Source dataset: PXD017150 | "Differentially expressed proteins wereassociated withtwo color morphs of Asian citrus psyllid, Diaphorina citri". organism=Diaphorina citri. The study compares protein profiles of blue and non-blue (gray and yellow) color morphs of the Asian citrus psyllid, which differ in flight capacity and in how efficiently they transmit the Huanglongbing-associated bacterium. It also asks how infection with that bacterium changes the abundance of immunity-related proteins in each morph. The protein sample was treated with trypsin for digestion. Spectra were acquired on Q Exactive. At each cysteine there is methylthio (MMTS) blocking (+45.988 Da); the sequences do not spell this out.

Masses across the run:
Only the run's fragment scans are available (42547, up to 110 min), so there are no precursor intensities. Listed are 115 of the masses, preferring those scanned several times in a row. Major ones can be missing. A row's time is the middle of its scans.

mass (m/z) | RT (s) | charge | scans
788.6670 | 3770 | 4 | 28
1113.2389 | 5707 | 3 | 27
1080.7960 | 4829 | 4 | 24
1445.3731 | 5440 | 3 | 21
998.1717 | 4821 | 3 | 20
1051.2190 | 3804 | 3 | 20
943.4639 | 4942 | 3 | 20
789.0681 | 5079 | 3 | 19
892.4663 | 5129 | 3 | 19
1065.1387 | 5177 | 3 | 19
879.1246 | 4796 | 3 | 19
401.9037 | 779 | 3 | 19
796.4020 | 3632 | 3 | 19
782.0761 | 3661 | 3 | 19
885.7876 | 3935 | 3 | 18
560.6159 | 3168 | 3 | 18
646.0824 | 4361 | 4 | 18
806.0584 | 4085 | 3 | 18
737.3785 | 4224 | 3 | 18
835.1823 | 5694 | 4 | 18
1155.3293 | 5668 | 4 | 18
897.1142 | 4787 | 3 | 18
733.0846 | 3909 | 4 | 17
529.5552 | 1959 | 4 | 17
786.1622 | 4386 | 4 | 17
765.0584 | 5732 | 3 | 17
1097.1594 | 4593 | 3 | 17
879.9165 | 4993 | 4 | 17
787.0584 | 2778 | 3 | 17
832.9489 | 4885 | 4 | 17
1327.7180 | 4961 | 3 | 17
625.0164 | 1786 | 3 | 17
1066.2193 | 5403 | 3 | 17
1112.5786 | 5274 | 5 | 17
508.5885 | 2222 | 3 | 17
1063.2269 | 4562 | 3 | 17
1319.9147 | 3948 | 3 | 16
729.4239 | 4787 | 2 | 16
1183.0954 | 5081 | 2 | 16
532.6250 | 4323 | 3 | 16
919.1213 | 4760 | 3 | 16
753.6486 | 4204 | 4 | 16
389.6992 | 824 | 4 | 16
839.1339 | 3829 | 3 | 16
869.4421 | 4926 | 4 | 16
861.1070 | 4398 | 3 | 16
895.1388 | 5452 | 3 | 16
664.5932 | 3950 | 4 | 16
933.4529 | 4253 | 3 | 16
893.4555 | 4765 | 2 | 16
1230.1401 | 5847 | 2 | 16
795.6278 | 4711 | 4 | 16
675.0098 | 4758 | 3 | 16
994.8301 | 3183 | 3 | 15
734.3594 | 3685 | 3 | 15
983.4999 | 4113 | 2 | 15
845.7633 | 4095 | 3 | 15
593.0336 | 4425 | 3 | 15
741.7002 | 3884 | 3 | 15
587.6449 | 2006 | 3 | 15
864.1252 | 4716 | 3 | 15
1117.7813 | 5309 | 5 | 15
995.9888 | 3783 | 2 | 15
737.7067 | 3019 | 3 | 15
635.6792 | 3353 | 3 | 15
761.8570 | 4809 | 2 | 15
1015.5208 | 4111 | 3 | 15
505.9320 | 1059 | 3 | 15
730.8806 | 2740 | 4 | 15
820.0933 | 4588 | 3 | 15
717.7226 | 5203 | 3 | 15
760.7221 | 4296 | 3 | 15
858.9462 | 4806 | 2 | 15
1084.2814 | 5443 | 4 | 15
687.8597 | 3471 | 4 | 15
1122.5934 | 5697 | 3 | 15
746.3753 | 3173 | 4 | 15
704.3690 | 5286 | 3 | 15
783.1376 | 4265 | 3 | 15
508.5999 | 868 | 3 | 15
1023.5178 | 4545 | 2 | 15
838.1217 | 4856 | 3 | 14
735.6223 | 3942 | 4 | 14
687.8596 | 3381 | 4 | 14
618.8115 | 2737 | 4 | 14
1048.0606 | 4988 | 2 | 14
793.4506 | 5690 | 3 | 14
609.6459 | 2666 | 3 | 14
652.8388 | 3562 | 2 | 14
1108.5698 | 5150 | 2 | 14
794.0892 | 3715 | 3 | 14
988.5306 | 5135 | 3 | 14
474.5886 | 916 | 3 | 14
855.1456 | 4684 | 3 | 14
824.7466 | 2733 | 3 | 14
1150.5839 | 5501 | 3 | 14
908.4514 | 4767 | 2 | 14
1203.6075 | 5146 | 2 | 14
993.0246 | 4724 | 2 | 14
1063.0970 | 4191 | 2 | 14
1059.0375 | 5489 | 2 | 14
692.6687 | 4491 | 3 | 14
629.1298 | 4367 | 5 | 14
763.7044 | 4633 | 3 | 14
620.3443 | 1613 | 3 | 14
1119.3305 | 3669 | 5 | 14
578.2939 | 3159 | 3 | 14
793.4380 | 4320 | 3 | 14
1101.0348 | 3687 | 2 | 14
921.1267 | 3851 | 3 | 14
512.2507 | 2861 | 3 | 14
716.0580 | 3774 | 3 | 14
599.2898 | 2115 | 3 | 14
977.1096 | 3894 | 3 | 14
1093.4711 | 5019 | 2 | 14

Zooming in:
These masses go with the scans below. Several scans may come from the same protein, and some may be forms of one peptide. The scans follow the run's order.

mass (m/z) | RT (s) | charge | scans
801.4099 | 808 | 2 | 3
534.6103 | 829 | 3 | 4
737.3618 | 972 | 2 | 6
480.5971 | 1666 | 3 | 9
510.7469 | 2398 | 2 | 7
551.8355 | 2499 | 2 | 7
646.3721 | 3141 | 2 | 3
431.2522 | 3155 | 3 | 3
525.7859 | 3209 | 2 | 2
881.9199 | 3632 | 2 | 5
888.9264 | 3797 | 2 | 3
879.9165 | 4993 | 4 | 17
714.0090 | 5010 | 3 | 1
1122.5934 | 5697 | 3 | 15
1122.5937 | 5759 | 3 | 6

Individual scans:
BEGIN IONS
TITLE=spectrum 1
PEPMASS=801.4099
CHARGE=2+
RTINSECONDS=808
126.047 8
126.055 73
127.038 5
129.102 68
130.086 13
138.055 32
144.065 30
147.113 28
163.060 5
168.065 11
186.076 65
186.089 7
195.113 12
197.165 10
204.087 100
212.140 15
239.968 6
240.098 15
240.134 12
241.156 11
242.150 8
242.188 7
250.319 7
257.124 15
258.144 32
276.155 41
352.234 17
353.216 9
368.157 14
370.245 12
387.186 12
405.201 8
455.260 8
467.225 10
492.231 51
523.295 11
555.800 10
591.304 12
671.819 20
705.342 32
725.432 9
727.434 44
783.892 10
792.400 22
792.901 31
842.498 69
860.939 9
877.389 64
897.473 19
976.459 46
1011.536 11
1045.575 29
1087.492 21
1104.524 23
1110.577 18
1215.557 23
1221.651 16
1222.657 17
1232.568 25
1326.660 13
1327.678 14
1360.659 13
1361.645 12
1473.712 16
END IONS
Ions assigned: y1 147.11, y2 276.16, y3 405.20, y4 492.23, y5 591.30, y6 705.34, y8 877.39, y9 976.46, y10 1104.52, y11 1232.57, y12 1360.66, y13 1473.71, b2 242.19, b3 370.25, b6 725.43, b8 897.47, b9 1011.54, b10 1110.58, b10++ 555.80, b12 1326.66, y1-H2O 129.10, y1-NH3 130.09, y2-H2O 258.14, y3-H2O 387.19, y10-NH3 1087.49, y11-NH3 1215.56, y12-H2O++ 671.82, b3-H2O 352.23, b3-NH3 353.22, p-H2O++ 792.40, p-NH3++ 792.90, int LQ 242.15, int QQ 257.12
Assignment: KLQQQVGDNVSEEK
Confidence in the match: secure

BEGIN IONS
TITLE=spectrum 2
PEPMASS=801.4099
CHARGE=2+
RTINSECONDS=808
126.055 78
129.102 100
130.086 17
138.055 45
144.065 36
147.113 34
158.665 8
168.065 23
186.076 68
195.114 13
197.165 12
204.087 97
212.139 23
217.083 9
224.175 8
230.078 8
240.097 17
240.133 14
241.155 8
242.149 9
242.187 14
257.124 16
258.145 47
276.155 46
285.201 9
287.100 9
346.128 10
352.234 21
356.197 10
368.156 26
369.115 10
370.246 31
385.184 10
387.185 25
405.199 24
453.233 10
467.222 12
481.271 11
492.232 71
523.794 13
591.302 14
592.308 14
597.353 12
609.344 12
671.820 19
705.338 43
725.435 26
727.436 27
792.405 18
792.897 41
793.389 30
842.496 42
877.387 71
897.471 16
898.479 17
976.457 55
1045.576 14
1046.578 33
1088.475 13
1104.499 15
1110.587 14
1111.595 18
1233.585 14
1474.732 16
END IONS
The same precursor as scan 1 and at about the same time. Recurring here: scan 1's y1, y2, y3, y4, y5, y6, y8 and y9.
Ions assigned: y1 147.11, y2 276.16, y3 405.20, y4 492.23, y5 591.30, y6 705.34, y8 877.39, y9 976.46, y10 1104.50, b2 242.19, b3 370.25, b6 725.44, b8 897.47, b10 1110.59, y1-H2O 129.10, y1-NH3 130.09, y2-H2O 258.15, y3-H2O 387.19, y12-H2O++ 671.82, b2-H2O 224.18, b3-H2O 352.23, b4-NH3 481.27, b5-NH3 609.34, p-H2O++ 792.41, p-NH3++ 792.90, int SE 217.08, int DN 230.08, int LQ 242.15, int QQ 257.12, int GDN 287.10, int QQQ 385.18, b8 isotope 898.48, b10 isotope 1111.60
Assignment: KLQQQVGDNVSEEK
Confidence in the match: secure

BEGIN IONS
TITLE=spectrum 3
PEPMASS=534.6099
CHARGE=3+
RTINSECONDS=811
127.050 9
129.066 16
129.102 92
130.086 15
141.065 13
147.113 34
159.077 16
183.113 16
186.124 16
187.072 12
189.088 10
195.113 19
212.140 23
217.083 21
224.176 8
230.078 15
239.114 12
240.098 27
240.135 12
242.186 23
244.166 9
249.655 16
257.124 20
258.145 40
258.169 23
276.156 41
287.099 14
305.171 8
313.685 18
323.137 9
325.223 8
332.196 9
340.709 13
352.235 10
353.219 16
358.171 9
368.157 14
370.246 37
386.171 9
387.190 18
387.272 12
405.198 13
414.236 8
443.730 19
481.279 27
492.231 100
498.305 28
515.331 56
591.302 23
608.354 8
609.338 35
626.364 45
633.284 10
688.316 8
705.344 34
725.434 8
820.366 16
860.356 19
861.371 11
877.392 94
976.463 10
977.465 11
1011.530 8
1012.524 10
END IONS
Same neutral mass as scan 1, at another charge and at about the same time. The peaks in common include scan 1's y1, y2, y3, y4, y5, y6, y8 and y9.
Ions assigned: y1 147.11, y2 276.16, y3 405.20, y4 492.23, y5 591.30, y6 705.34, y7 820.37, y8 877.39, y9 976.46, b2 242.19, b3 370.25, b4 498.31, b4++ 249.66, b5 626.36, b5++ 313.69, b6 725.43, b9 1011.53, y1-H2O 129.10, y1-NH3 130.09, y2-H2O 258.15, y3-H2O 387.19, y6-NH3 688.32, y8-NH3 860.36, b2-H2O 224.18, b3-H2O 352.24, b3-NH3 353.22, b4-NH3 481.28, b5-H2O 608.35, b5-NH3 609.34, b5-NH3++ 305.17, int SE-CO 189.09, int SE 217.08, int DN 230.08, int QQ 257.12, int GDN 287.10, int VGDN 386.17, y9 isotope 977.47, b9 isotope 1012.52
Assignment: KLQQQVGDNVSEEK
Confidence in the match: secure

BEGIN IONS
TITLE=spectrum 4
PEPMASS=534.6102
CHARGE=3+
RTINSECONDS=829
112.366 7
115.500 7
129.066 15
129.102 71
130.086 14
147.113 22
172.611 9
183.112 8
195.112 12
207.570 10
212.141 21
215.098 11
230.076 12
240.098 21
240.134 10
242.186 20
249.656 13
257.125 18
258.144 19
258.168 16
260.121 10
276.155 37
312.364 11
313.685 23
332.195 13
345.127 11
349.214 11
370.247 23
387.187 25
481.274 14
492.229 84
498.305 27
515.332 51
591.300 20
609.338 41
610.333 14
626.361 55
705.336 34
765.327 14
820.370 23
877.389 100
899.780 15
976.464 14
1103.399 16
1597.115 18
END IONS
Same precursor as scan 3 and at about the same time. Shared peaks include that scan's y1, y2, y4, y5, y6, y7, y8 and y9.
Ions assigned: y1 147.11, y2 276.16, y4 492.23, y5 591.30, y6 705.34, y7 820.37, y8 877.39, y9 976.46, b2 242.19, b3 370.25, b4 498.31, b4++ 249.66, b5 626.36, b5++ 313.69, y1-H2O 129.10, y1-NH3 130.09, y2-H2O 258.14, y3-H2O 387.19, b4-NH3 481.27, b5-NH3 609.34, int DN 230.08, int QQ 257.13
Assignment: KLQQQVGDNVSEEK
Confidence in the match: secure

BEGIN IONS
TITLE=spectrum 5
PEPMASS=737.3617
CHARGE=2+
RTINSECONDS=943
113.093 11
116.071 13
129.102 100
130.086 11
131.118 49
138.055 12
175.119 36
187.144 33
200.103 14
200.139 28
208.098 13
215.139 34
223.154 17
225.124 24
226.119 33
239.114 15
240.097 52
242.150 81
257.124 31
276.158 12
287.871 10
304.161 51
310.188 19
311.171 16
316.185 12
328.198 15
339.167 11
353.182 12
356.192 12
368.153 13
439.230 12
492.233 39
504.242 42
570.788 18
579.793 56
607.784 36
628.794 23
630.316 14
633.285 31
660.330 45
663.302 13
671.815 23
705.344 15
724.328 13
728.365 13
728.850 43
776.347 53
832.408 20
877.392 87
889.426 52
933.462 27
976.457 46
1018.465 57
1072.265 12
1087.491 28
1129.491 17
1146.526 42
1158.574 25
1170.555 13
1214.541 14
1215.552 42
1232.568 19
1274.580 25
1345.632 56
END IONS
Against scan 1, this peptide measures about 128.10 Da lighter. Shared peaks include that scan's y2, y4, y6, y8, y9 and y11. Shifted by that mass: scan 1's b3 to 242.15 (b2 here).
Ions assigned: y2 276.16, y4 492.23, y6 705.34, y8 877.39, y9 976.46, y11 1232.57, b2 242.15, y1-H2O 129.10, y1-NH3 130.09, y10-NH3 1087.49, y11-H2O 1214.54, y11-NH3 1215.55, y11-H2O++ 607.78, y12-H2O++ 671.82, b2-NH3 225.12, b3-NH3 353.18, p-H2O++ 728.37, p-NH3++ 728.85, int QQV 356.19
Assignment: LQQQVGDNVSEEK
Confidence in the match: secure

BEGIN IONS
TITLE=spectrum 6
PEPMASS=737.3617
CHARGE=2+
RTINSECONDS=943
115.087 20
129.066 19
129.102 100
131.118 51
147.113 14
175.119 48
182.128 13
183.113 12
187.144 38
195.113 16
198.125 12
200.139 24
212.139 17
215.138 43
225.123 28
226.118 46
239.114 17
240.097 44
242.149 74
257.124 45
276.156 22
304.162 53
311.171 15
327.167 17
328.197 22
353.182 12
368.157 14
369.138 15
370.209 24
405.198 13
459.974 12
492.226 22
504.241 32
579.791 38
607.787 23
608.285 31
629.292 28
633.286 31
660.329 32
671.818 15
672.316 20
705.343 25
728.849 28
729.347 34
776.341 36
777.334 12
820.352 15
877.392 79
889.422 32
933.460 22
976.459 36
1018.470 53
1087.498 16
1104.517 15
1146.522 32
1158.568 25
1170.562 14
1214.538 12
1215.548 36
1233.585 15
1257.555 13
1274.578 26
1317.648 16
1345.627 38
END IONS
Same precursor as scan 5 and at about the same time. Recurring here: that scan's b2, y2, y4, y6, y8 and y9.
Ions assigned: y1 147.11, y2 276.16, y3 405.20, y4 492.23, y6 705.34, y8 877.39, y9 976.46, y10 1104.52, b2 242.15, b3 370.21, y1-H2O 129.10, y10-NH3 1087.50, y11-NH3 1215.55, y11-H2O++ 607.79, y12-H2O++ 671.82, b2-NH3 225.12, b3-NH3 353.18, p-NH3++ 728.85, y11-H2O++ isotope 608.29, y12-H2O++ isotope 672.32, p-NH3++ isotope 729.35
Assignment: LQQQVGDNVSEEK
Confidence in the match: secure

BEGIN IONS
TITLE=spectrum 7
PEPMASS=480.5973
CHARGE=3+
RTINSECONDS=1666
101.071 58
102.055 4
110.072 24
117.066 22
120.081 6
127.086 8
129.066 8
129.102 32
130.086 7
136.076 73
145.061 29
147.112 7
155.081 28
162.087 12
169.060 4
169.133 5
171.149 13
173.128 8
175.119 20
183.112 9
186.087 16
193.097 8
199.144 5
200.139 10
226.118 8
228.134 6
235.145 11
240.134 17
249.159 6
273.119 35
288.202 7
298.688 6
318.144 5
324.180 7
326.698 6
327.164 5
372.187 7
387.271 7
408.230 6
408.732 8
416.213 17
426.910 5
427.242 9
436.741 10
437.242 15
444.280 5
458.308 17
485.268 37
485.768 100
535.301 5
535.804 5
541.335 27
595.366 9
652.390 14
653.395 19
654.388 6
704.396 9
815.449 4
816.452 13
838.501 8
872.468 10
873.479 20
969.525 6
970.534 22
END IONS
Ions assigned: y1 175.12, y2 288.20, y3 387.27, y4 458.31, y5 595.37, y6 652.39, y6++ 326.70, y7 815.45, y7++ 408.23, y8 872.47, y8++ 436.74, y9 969.53, y9++ 485.27, b2 145.06, b3 273.12, b4 372.19, a2 117.07, int PGY 318.14, immonium Q 101.07, immonium H 110.07, immonium Y 136.08
Assignment: SGQVVPGYGHAVLR
Confidence in the match: secure

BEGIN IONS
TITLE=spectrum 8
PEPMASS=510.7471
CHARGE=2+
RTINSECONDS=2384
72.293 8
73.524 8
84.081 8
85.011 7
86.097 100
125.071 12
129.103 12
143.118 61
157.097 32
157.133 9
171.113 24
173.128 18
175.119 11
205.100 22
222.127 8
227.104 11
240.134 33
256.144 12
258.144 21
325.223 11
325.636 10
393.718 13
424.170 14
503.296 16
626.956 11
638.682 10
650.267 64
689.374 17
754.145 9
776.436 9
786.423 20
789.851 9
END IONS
Ions assigned: y3 424.17, y5 650.27, y5++ 325.64, b2 171.11, b3 258.14, y1-H2O 129.10, b3-H2O 240.13, a2 143.12, int PE 227.10, immonium K-NH3 84.08, immonium L/I 86.10
Assignment: GLSIPECQK
Confidence in the match: secure

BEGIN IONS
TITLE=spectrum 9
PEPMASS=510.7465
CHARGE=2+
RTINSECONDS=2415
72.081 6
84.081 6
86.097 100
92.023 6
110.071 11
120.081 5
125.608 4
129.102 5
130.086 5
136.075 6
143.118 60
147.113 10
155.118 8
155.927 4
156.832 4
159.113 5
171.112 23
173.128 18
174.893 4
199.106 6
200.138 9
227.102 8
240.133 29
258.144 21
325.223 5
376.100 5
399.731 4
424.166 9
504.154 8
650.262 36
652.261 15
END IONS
The same precursor as scan 8. Shared peaks include that scan's b2, b3, y3 and y5.
Ions assigned: y1 147.11, y3 424.17, y5 650.26, b2 171.11, b3 258.14, y1-H2O 129.10, y1-NH3 130.09, b3-H2O 240.13, a2 143.12, int PE-CO 199.11, int PE 227.10, int PEC 376.10, int PECQ 504.15, immonium K-NH3 84.08, immonium L/I 86.10
Assignment: GLSIPECQK
Confidence in the match: secure

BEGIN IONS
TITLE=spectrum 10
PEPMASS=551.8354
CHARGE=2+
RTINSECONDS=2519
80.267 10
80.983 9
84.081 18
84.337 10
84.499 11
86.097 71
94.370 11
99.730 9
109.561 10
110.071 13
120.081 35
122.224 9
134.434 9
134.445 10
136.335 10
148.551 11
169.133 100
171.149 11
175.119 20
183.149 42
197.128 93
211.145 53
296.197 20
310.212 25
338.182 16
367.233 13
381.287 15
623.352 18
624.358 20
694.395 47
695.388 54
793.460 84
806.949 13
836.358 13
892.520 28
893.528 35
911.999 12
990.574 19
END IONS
Ions assigned: y1 175.12, y2 338.18, y5 623.35, y6 694.40, y7 793.46, y8 892.52, b2 211.15, b3 310.21, a2 183.15, int PV-CO 169.13, int PV 197.13, int PVV 296.20, int PVVA 367.23, immonium L/I 86.10
Assignment: LPVVAATIYR
Confidence in the match: secure

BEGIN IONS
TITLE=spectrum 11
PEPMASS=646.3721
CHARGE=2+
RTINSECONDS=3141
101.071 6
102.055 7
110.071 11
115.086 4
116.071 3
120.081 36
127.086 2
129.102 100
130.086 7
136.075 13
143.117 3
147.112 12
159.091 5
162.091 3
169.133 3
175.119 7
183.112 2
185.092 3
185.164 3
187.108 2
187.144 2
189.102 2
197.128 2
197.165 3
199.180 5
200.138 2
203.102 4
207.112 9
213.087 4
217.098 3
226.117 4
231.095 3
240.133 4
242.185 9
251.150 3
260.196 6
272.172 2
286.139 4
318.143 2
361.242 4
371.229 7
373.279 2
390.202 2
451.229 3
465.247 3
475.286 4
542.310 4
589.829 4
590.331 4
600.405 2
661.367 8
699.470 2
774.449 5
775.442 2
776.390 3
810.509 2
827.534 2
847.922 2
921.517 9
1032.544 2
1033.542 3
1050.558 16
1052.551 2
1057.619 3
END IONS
Ions assigned: y1 147.11, y2 260.20, y3 361.24, y4 475.29, y5 661.37, y6 774.45, y7 921.52, y8 1050.56, y9++ 589.83, b2 242.19, b3 371.23, b8 1032.54, y1-H2O 129.10, y1-NH3 130.09, y8-NH3 1033.54, int EFI 390.20, immonium E 102.06, immonium F 120.08, immonium W 159.09, y9++ isotope 590.33
Assignment: LKEFIWNTLK
Confidence in the match: secure

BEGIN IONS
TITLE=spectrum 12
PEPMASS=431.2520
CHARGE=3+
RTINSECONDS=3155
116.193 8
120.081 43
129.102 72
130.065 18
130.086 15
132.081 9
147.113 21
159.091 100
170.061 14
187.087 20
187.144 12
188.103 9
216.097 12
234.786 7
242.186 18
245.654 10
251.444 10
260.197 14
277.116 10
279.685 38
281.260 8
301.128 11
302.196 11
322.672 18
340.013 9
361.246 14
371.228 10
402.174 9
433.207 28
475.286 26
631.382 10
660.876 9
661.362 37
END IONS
Same neutral mass as scan 11, at another charge and at about the same time. Shared peaks include scan 11's b2, b3, y1, y2, y3, y4 and y5.
Ions assigned: y1 147.11, y2 260.20, y3 361.25, y4 475.29, y5 661.36, b2 242.19, b3 371.23, b5 631.38, y1-H2O 129.10, y1-NH3 130.09, y5-NH3++ 322.67, int NT-CO 188.10, int NT 216.10, int EF 277.12, int WN 301.13, int WNT 402.17, immonium F 120.08, immonium W 159.09
Assignment: LKEFIWNTLK
Confidence in the match: secure

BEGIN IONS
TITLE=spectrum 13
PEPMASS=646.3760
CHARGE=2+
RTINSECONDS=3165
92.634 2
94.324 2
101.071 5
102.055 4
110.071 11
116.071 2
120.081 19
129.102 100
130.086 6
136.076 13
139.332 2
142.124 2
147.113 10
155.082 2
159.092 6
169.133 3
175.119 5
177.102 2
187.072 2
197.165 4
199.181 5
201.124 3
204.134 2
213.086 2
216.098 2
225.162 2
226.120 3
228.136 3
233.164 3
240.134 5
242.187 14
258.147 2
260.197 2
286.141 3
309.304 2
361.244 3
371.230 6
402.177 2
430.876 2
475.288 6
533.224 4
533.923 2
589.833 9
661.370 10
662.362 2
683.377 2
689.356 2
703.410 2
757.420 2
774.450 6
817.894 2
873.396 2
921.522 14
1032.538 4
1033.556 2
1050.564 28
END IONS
Same neutral mass as scan 12, at another charge and at about the same time. Shared peaks include scan 12's b2, b3, y1, y2, y3, y4 and y5.
Ions assigned: y1 147.11, y2 260.20, y3 361.24, y4 475.29, y5 661.37, y6 774.45, y7 921.52, y8 1050.56, y9++ 589.83, b2 242.19, b3 371.23, y1-H2O 129.10, y1-NH3 130.09, y6-NH3 757.42, b2-NH3 225.16, int NT 216.10, int KE-H2O 240.13, int KE 258.15, int WNT 402.18, immonium E 102.06, immonium F 120.08, immonium W 159.09
Assignment: LKEFIWNTLK
Confidence in the match: secure

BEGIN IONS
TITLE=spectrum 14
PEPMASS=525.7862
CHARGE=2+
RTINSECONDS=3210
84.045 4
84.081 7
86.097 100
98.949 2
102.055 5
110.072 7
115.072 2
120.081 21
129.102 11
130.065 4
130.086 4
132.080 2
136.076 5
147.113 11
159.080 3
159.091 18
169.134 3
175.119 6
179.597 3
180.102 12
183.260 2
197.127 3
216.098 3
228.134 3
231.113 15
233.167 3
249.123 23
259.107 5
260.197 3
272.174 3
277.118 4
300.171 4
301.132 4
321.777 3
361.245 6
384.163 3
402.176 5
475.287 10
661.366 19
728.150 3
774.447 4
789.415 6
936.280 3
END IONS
Relative to scan 11, this peptide measures about 241.17 Da lighter. Shared peaks include scan 11's y1, y2, y3, y4, y5 and y6.
Ions assigned: y1 147.11, y2 260.20, y3 361.25, y4 475.29, y5 661.37, y6 774.45, b2 277.12, y1-H2O 129.10, y1-NH3 130.09, b2-H2O 259.11, a1 102.06, a2 249.12, int NT 216.10, int IW-CO 272.17, int IW 300.17, int WN 301.13, int WNT-H2O 384.16, int WNT 402.18, immonium E-H2O 84.05, immonium K-NH3 84.08, immonium L/I 86.10, immonium F 120.08, immonium W 159.09
Assignment: EFIWNTLK
Confidence in the match: secure

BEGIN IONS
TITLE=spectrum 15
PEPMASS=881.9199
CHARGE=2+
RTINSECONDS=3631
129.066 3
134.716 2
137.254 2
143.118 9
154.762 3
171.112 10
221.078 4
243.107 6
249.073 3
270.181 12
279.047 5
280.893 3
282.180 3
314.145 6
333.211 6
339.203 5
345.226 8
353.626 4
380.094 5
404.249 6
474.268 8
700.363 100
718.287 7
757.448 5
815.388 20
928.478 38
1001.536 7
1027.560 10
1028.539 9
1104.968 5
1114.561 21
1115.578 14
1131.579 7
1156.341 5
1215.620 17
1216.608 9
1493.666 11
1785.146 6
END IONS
Ions assigned: y3 345.23, y4 474.27, y6 700.36, y7 815.39, y8 928.48, y9 1027.56, y10 1114.56, y11 1215.62, y13 1493.67, b2 171.11, b3 270.18, b7-H2O 718.29, a2 143.12, int VC-CO 221.08, int VC 249.07, int CE 279.05, int CET 380.09
Assignment: GLVCETSVLDPEEGIR
Confidence in the match: secure
Likely also present: GANACGIESYAYLASVK [z=2] - b2 129.07, b3 243.11, b4 314.15, y3 333.21, y4 404.25, y9 1001.54

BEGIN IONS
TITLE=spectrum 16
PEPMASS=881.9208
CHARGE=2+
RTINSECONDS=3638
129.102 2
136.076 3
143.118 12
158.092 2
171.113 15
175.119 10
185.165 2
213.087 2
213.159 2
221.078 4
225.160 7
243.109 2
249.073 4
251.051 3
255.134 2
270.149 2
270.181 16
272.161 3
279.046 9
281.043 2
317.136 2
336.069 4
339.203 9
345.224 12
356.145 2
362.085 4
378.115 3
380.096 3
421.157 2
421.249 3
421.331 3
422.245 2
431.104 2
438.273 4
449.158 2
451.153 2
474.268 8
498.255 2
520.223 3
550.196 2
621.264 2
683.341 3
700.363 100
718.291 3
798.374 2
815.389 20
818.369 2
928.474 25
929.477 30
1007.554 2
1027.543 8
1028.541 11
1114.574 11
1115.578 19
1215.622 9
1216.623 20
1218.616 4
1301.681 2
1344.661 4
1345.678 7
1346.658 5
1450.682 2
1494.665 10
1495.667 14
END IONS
Same precursor as scan 15 and at about the same time. The peaks in common include that scan's y3, y4, y6, y7, y8, y9, y10 and y11.
Ions assigned: y1 175.12, y3 345.22, y4 474.27, y6 700.36, y7 815.39, y8 928.47, y9 1027.54, y10 1114.57, y11 1215.62, y12 1344.66, b2 171.11, b3 270.18, y1-NH3 158.09, y6-NH3 683.34, b7-H2O 718.29, a2 143.12, int LV-CO 185.17, int DP 213.09, int LV 213.16, int VC-CO 221.08, int VC 249.07, int CE-CO 251.05, int CE 279.05, int PEE 356.15, int CET-H2O 362.09, int VCE 378.12, int CET 380.10
Assignment: GLVCETSVLDPEEGIR
Confidence in the match: secure

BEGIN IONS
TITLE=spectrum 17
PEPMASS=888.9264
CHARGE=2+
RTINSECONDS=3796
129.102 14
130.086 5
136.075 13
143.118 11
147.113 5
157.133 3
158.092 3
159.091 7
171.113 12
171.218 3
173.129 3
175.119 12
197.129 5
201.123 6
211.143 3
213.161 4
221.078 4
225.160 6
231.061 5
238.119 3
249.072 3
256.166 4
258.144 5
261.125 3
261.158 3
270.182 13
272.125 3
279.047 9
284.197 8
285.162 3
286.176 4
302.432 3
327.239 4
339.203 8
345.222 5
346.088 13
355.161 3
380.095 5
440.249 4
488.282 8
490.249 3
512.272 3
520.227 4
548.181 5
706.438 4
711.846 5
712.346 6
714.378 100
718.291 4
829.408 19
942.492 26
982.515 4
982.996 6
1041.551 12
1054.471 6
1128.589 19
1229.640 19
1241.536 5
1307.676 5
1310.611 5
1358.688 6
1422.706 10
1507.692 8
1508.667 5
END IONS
Relative to scan 16, the neutral mass is about 14.01 Da heavier. Recurring here: scan 16's b2, b3, y1 and y3. Moved by the same mass: scan 16's y4 to 488.28, y6 to 714.38, y7 to 829.41, y8 to 942.49, y9 to 1041.55.
Ions assigned: y1 175.12, y3 345.22, y4 488.28, y6 714.38, y7 829.41, y8 942.49, y9 1041.55, y10 1128.59, y11 1229.64, y12 1358.69, y13 1507.69, b2 171.11, b3 270.18, y1-NH3 158.09, y9-H2O++ 512.27, b7-H2O 718.29, a2 143.12, int LV 213.16, int VC-CO 221.08, int VC 249.07, int CE 279.05, int CET 380.10
Assignment: GLVCETSVLDPEE(+14.02)GIR
Confidence in the match: probable

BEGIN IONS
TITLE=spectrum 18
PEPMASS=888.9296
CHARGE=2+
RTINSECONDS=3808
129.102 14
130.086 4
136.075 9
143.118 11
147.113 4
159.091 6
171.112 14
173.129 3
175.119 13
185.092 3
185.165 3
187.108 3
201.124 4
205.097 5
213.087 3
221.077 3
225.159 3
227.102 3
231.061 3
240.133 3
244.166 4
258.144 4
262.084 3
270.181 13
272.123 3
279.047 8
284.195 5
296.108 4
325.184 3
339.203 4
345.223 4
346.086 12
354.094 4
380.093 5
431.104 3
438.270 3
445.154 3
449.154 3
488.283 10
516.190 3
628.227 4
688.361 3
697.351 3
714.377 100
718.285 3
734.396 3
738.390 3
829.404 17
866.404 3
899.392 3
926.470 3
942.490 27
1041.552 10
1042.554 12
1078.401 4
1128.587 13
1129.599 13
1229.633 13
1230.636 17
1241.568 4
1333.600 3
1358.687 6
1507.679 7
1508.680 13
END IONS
Same precursor as scan 17 and at about the same time. Recurring here: scan 17's y6, y7, y8, y9, y10, y11, y12 and y13.
Ions assigned: y1 175.12, y3 345.22, y4 488.28, y6 714.38, y7 829.40, y8 942.49, y9 1041.55, y10 1128.59, y11 1229.63, y12 1358.69, y13 1507.68, b2 171.11, b3 270.18, y6-NH3 697.35, b7-H2O 718.29, a2 143.12, int DP-CO 185.09, int SV 187.11, int DP 213.09, int PE 227.10, int CE 279.05, int CET 380.09, y9 isotope 1042.55, y10 isotope 1129.60, y11 isotope 1230.64
Assignment: GLVCETSVLDPEE(+14.02)GIR
Confidence in the match: probable

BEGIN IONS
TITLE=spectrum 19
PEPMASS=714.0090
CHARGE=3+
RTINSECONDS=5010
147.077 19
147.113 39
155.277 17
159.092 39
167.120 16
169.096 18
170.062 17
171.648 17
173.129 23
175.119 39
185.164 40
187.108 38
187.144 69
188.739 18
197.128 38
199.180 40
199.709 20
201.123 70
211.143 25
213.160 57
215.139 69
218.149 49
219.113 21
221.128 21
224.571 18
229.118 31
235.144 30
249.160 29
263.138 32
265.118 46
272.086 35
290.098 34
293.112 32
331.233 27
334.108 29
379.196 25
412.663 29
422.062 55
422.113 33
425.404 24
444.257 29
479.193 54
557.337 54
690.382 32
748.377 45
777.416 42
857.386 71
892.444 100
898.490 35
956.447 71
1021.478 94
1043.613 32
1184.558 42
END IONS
Ions assigned: y1 147.11, y2 218.15, y3 331.23, y6 690.38, y7 777.42, y8 892.44, y9 1021.48, y10 1184.56, b3 379.20, b6 857.39, b7 956.45, y2-NH3 201.12, int DSM 334.11, int YWE 479.19, immonium W 159.09
Assignment: SKYWEYVYEDSMDLIAK
Confidence in the match: probable

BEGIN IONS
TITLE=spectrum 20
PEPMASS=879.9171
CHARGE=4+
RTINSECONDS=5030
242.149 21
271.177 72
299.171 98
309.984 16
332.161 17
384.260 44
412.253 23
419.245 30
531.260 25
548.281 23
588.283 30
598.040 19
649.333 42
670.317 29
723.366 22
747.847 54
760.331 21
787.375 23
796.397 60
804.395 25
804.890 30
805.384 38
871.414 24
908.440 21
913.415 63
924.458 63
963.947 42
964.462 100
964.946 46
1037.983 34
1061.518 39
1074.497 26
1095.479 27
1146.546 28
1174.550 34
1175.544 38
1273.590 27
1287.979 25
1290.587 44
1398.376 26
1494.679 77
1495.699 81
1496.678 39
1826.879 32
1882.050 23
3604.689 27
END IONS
Ions assigned: y3 419.25, y4 548.28, y5 649.33, y6 796.40, y7 924.46, y8 1061.52, y8++ 531.26, y9 1175.54, y9++ 588.28, y10 1290.59, y12 1494.68, y12++ 747.85, y13++ 804.40, y15++ 913.42, y16++ 963.95, y25++ 1495.70, b4 299.17, b5 412.25, b15-NH3++ 787.38, a4 271.18, a5 384.26, int IGA 242.15, int SML 332.16, y13++ isotope 804.89
Assignment: GIGAIDTNKDWSANFTSMLGFDNHQFTELMR
Confidence in the match: secure

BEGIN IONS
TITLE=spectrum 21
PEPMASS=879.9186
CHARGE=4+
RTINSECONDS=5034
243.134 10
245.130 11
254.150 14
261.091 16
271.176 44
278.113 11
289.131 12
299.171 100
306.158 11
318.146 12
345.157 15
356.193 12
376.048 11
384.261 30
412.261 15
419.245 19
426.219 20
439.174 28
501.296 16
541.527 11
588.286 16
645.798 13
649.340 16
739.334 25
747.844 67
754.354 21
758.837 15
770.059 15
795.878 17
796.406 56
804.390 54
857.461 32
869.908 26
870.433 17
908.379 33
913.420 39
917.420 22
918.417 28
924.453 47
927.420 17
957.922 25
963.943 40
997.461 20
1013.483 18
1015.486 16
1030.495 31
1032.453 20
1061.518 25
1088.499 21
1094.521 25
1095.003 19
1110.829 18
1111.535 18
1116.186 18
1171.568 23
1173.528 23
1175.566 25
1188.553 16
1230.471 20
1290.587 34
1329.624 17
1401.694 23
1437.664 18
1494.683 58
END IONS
The same precursor as scan 20 and at about the same time. The peaks in common include that scan's y9, y9++, y10, y12, y12++, y13++, y15++ and y16++.
Ions assigned: y2 306.16, y3 419.25, y5 649.34, y6 796.41, y7 924.45, y8 1061.52, y9 1175.57, y9++ 588.29, y10 1290.59, y10++ 645.80, y11 1437.66, y12 1494.68, y12++ 747.84, y13++ 804.39, y14++ 869.91, y15++ 913.42, y16++ 963.94, y18++ 1094.52, y20++ 1173.53, y25+++ 997.46, y29+++ 1116.19, b4 299.17, b5 412.26, b11 1171.57, b13 1329.62, b15++ 795.88, y2-NH3 289.13, y12-NH3++ 739.33, a4 271.18, a5 384.26, int EL 243.13, int ML 245.13, int WSA 345.16
Assignment: GIGAIDTNKDWSANFTSMLGFDNHQFTELMR
Confidence in the match: secure

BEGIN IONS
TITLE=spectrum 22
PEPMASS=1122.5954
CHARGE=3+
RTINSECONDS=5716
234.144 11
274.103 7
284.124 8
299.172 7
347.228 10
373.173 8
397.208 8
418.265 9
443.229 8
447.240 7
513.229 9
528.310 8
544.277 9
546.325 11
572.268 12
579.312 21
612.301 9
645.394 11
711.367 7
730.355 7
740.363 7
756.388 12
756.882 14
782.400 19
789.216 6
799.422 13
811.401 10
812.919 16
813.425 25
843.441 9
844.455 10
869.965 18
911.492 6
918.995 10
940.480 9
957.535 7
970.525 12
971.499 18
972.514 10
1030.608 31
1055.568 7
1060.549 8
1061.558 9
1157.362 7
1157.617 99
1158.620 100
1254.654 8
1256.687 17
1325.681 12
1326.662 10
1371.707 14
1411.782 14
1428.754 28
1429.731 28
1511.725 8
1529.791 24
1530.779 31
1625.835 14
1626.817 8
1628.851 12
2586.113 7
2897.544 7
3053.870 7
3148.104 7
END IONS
Ions assigned: y2 234.14, y3 347.23, y4 418.27, y5 546.33, y6 645.39, y10 1060.55, y11 1157.62, y11++ 579.31, y12 1256.69, y13 1371.71, y14 1428.75, y15 1529.79, y16 1628.85, b5 443.23, b6 572.27, b8 782.40, b13 1325.68, b14 1511.73, b14++ 756.39, b15++ 812.92, b17++ 919.00, b20++ 1055.57, y5-H2O 528.31, y15-NH3++ 756.88, a6 544.28, int TGD 274.10, int PEG 284.12, int AQV 299.17, int VTGD 373.17, int LPEG 397.21, int LFW 447.24, int PSEAQ 513.23, int PSEAQV 612.30, int PEGLFW 730.36, b15++ isotope 813.43, y10 isotope 1061.56, y11 isotope 1158.62
Assignment: AKGGEEPLPEGLFWLLVTGDVPSEAQVQALSK
Confidence in the match: secure

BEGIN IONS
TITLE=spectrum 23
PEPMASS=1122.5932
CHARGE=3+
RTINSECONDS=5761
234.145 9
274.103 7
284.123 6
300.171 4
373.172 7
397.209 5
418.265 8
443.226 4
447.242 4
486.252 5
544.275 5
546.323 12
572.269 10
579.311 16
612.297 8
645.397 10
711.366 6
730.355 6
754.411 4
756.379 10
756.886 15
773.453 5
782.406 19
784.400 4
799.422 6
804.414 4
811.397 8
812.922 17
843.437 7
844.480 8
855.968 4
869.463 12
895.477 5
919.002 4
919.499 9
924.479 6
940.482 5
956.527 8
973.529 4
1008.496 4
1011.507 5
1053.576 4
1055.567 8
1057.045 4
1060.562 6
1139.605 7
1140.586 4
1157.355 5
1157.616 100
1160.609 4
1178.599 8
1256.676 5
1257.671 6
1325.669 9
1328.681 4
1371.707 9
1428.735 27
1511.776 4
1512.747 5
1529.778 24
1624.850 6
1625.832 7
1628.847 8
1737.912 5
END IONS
The same precursor as scan 22. The peaks in common include scan 22's y10, y11, y11++, y12, y13, y14, y15 and y16.
Ions assigned: y2 234.15, y4 418.27, y5 546.32, y6 645.40, y7 773.45, y8 844.48, y9 973.53, y10 1060.56, y11 1157.62, y11++ 579.31, y12 1256.68, y13 1371.71, y14 1428.74, y15 1529.78, y16 1628.85, b5 443.23, b6 572.27, b8 782.41, b10 1008.50, b12 1178.60, b13 1325.67, b14++ 756.38, b15 1624.85, b15++ 812.92, b16 1737.91, b16++ 869.46, b17++ 919.00, y11-H2O 1139.61, y11-NH3 1140.59, y15-NH3 1512.75, y15-NH3++ 756.89, y18-NH3++ 919.50, b12-H2O 1160.61, b15-NH3++ 804.41, a6 544.28, a8 754.41, int TGD 274.10, int PEG 284.12, int WL 300.17, int VTGD 373.17, int LPEG 397.21, int LFW 447.24, int PSEAQV 612.30, int PEGLFW 730.36, y12 isotope 1257.67
Assignment: AKGGEEPLPEGLFWLLVTGDVPSEAQVQALSK
Confidence in the match: secure

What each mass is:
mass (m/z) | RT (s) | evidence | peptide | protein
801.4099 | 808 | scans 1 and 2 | KLQQQVGDNVSEEK | Citrate synthase (A0A3Q0IKK7)
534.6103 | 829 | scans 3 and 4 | KLQQQVGDNVSEEK | Citrate synthase (A0A3Q0IKK7)
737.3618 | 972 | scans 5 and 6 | LQQQVGDNVSEEK | Citrate synthase (A0A3Q0IKK7)
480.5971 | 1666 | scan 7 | SGQVVPGYGHAVLR | Citrate synthase (A0A3Q0IKK7)
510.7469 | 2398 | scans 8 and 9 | GLSIPECQK | Citrate synthase (A0A3Q0IKK7)
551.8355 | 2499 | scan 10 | LPVVAATIYR | Citrate synthase (A0A3Q0IKK7)
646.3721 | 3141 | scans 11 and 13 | LKEFIWNTLK | Citrate synthase (A0A3Q0IKK7)
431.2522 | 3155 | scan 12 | LKEFIWNTLK | Citrate synthase (A0A3Q0IKK7)
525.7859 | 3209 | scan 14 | EFIWNTLK | Citrate synthase (A0A3Q0IKK7)
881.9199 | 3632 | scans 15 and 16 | GLVCETSVLDPEEGIR | Citrate synthase (A0A3Q0IKK7)
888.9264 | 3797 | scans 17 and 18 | GLVCETSVLDPEE(+14.02)GIR | Citrate synthase (A0A3Q0IKK7)
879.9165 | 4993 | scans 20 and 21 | GIGAIDTNKDWSANFTSMLGFDNHQFTELMR | Citrate synthase (A0A3Q0IKK7)
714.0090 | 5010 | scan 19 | SKYWEYVYEDSMDLIAK | Citrate synthase (A0A3Q0IKK7)
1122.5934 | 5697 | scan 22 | AKGGEEPLPEGLFWLLVTGDVPSEAQVQALSK | Citrate synthase (A0A3Q0IKK7)
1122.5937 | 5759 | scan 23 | AKGGEEPLPEGLFWLLVTGDVPSEAQVQALSK | Citrate synthase (A0A3Q0IKK7)

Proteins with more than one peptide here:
- Scans 1, 2, 3, 4, 5, 6, 7, 8, 9, 10, 11, 12, 13, 14, 15, 16, 17, 18, 19, 20, 21, 22 and 23: 11 peptides of Citrate synthase (LOC103505691, A0A3Q0IKK7). These scans cover residues 76-91, 94-102, 107-138, 191-217, 225-255 and 313-350 of its 462 residues.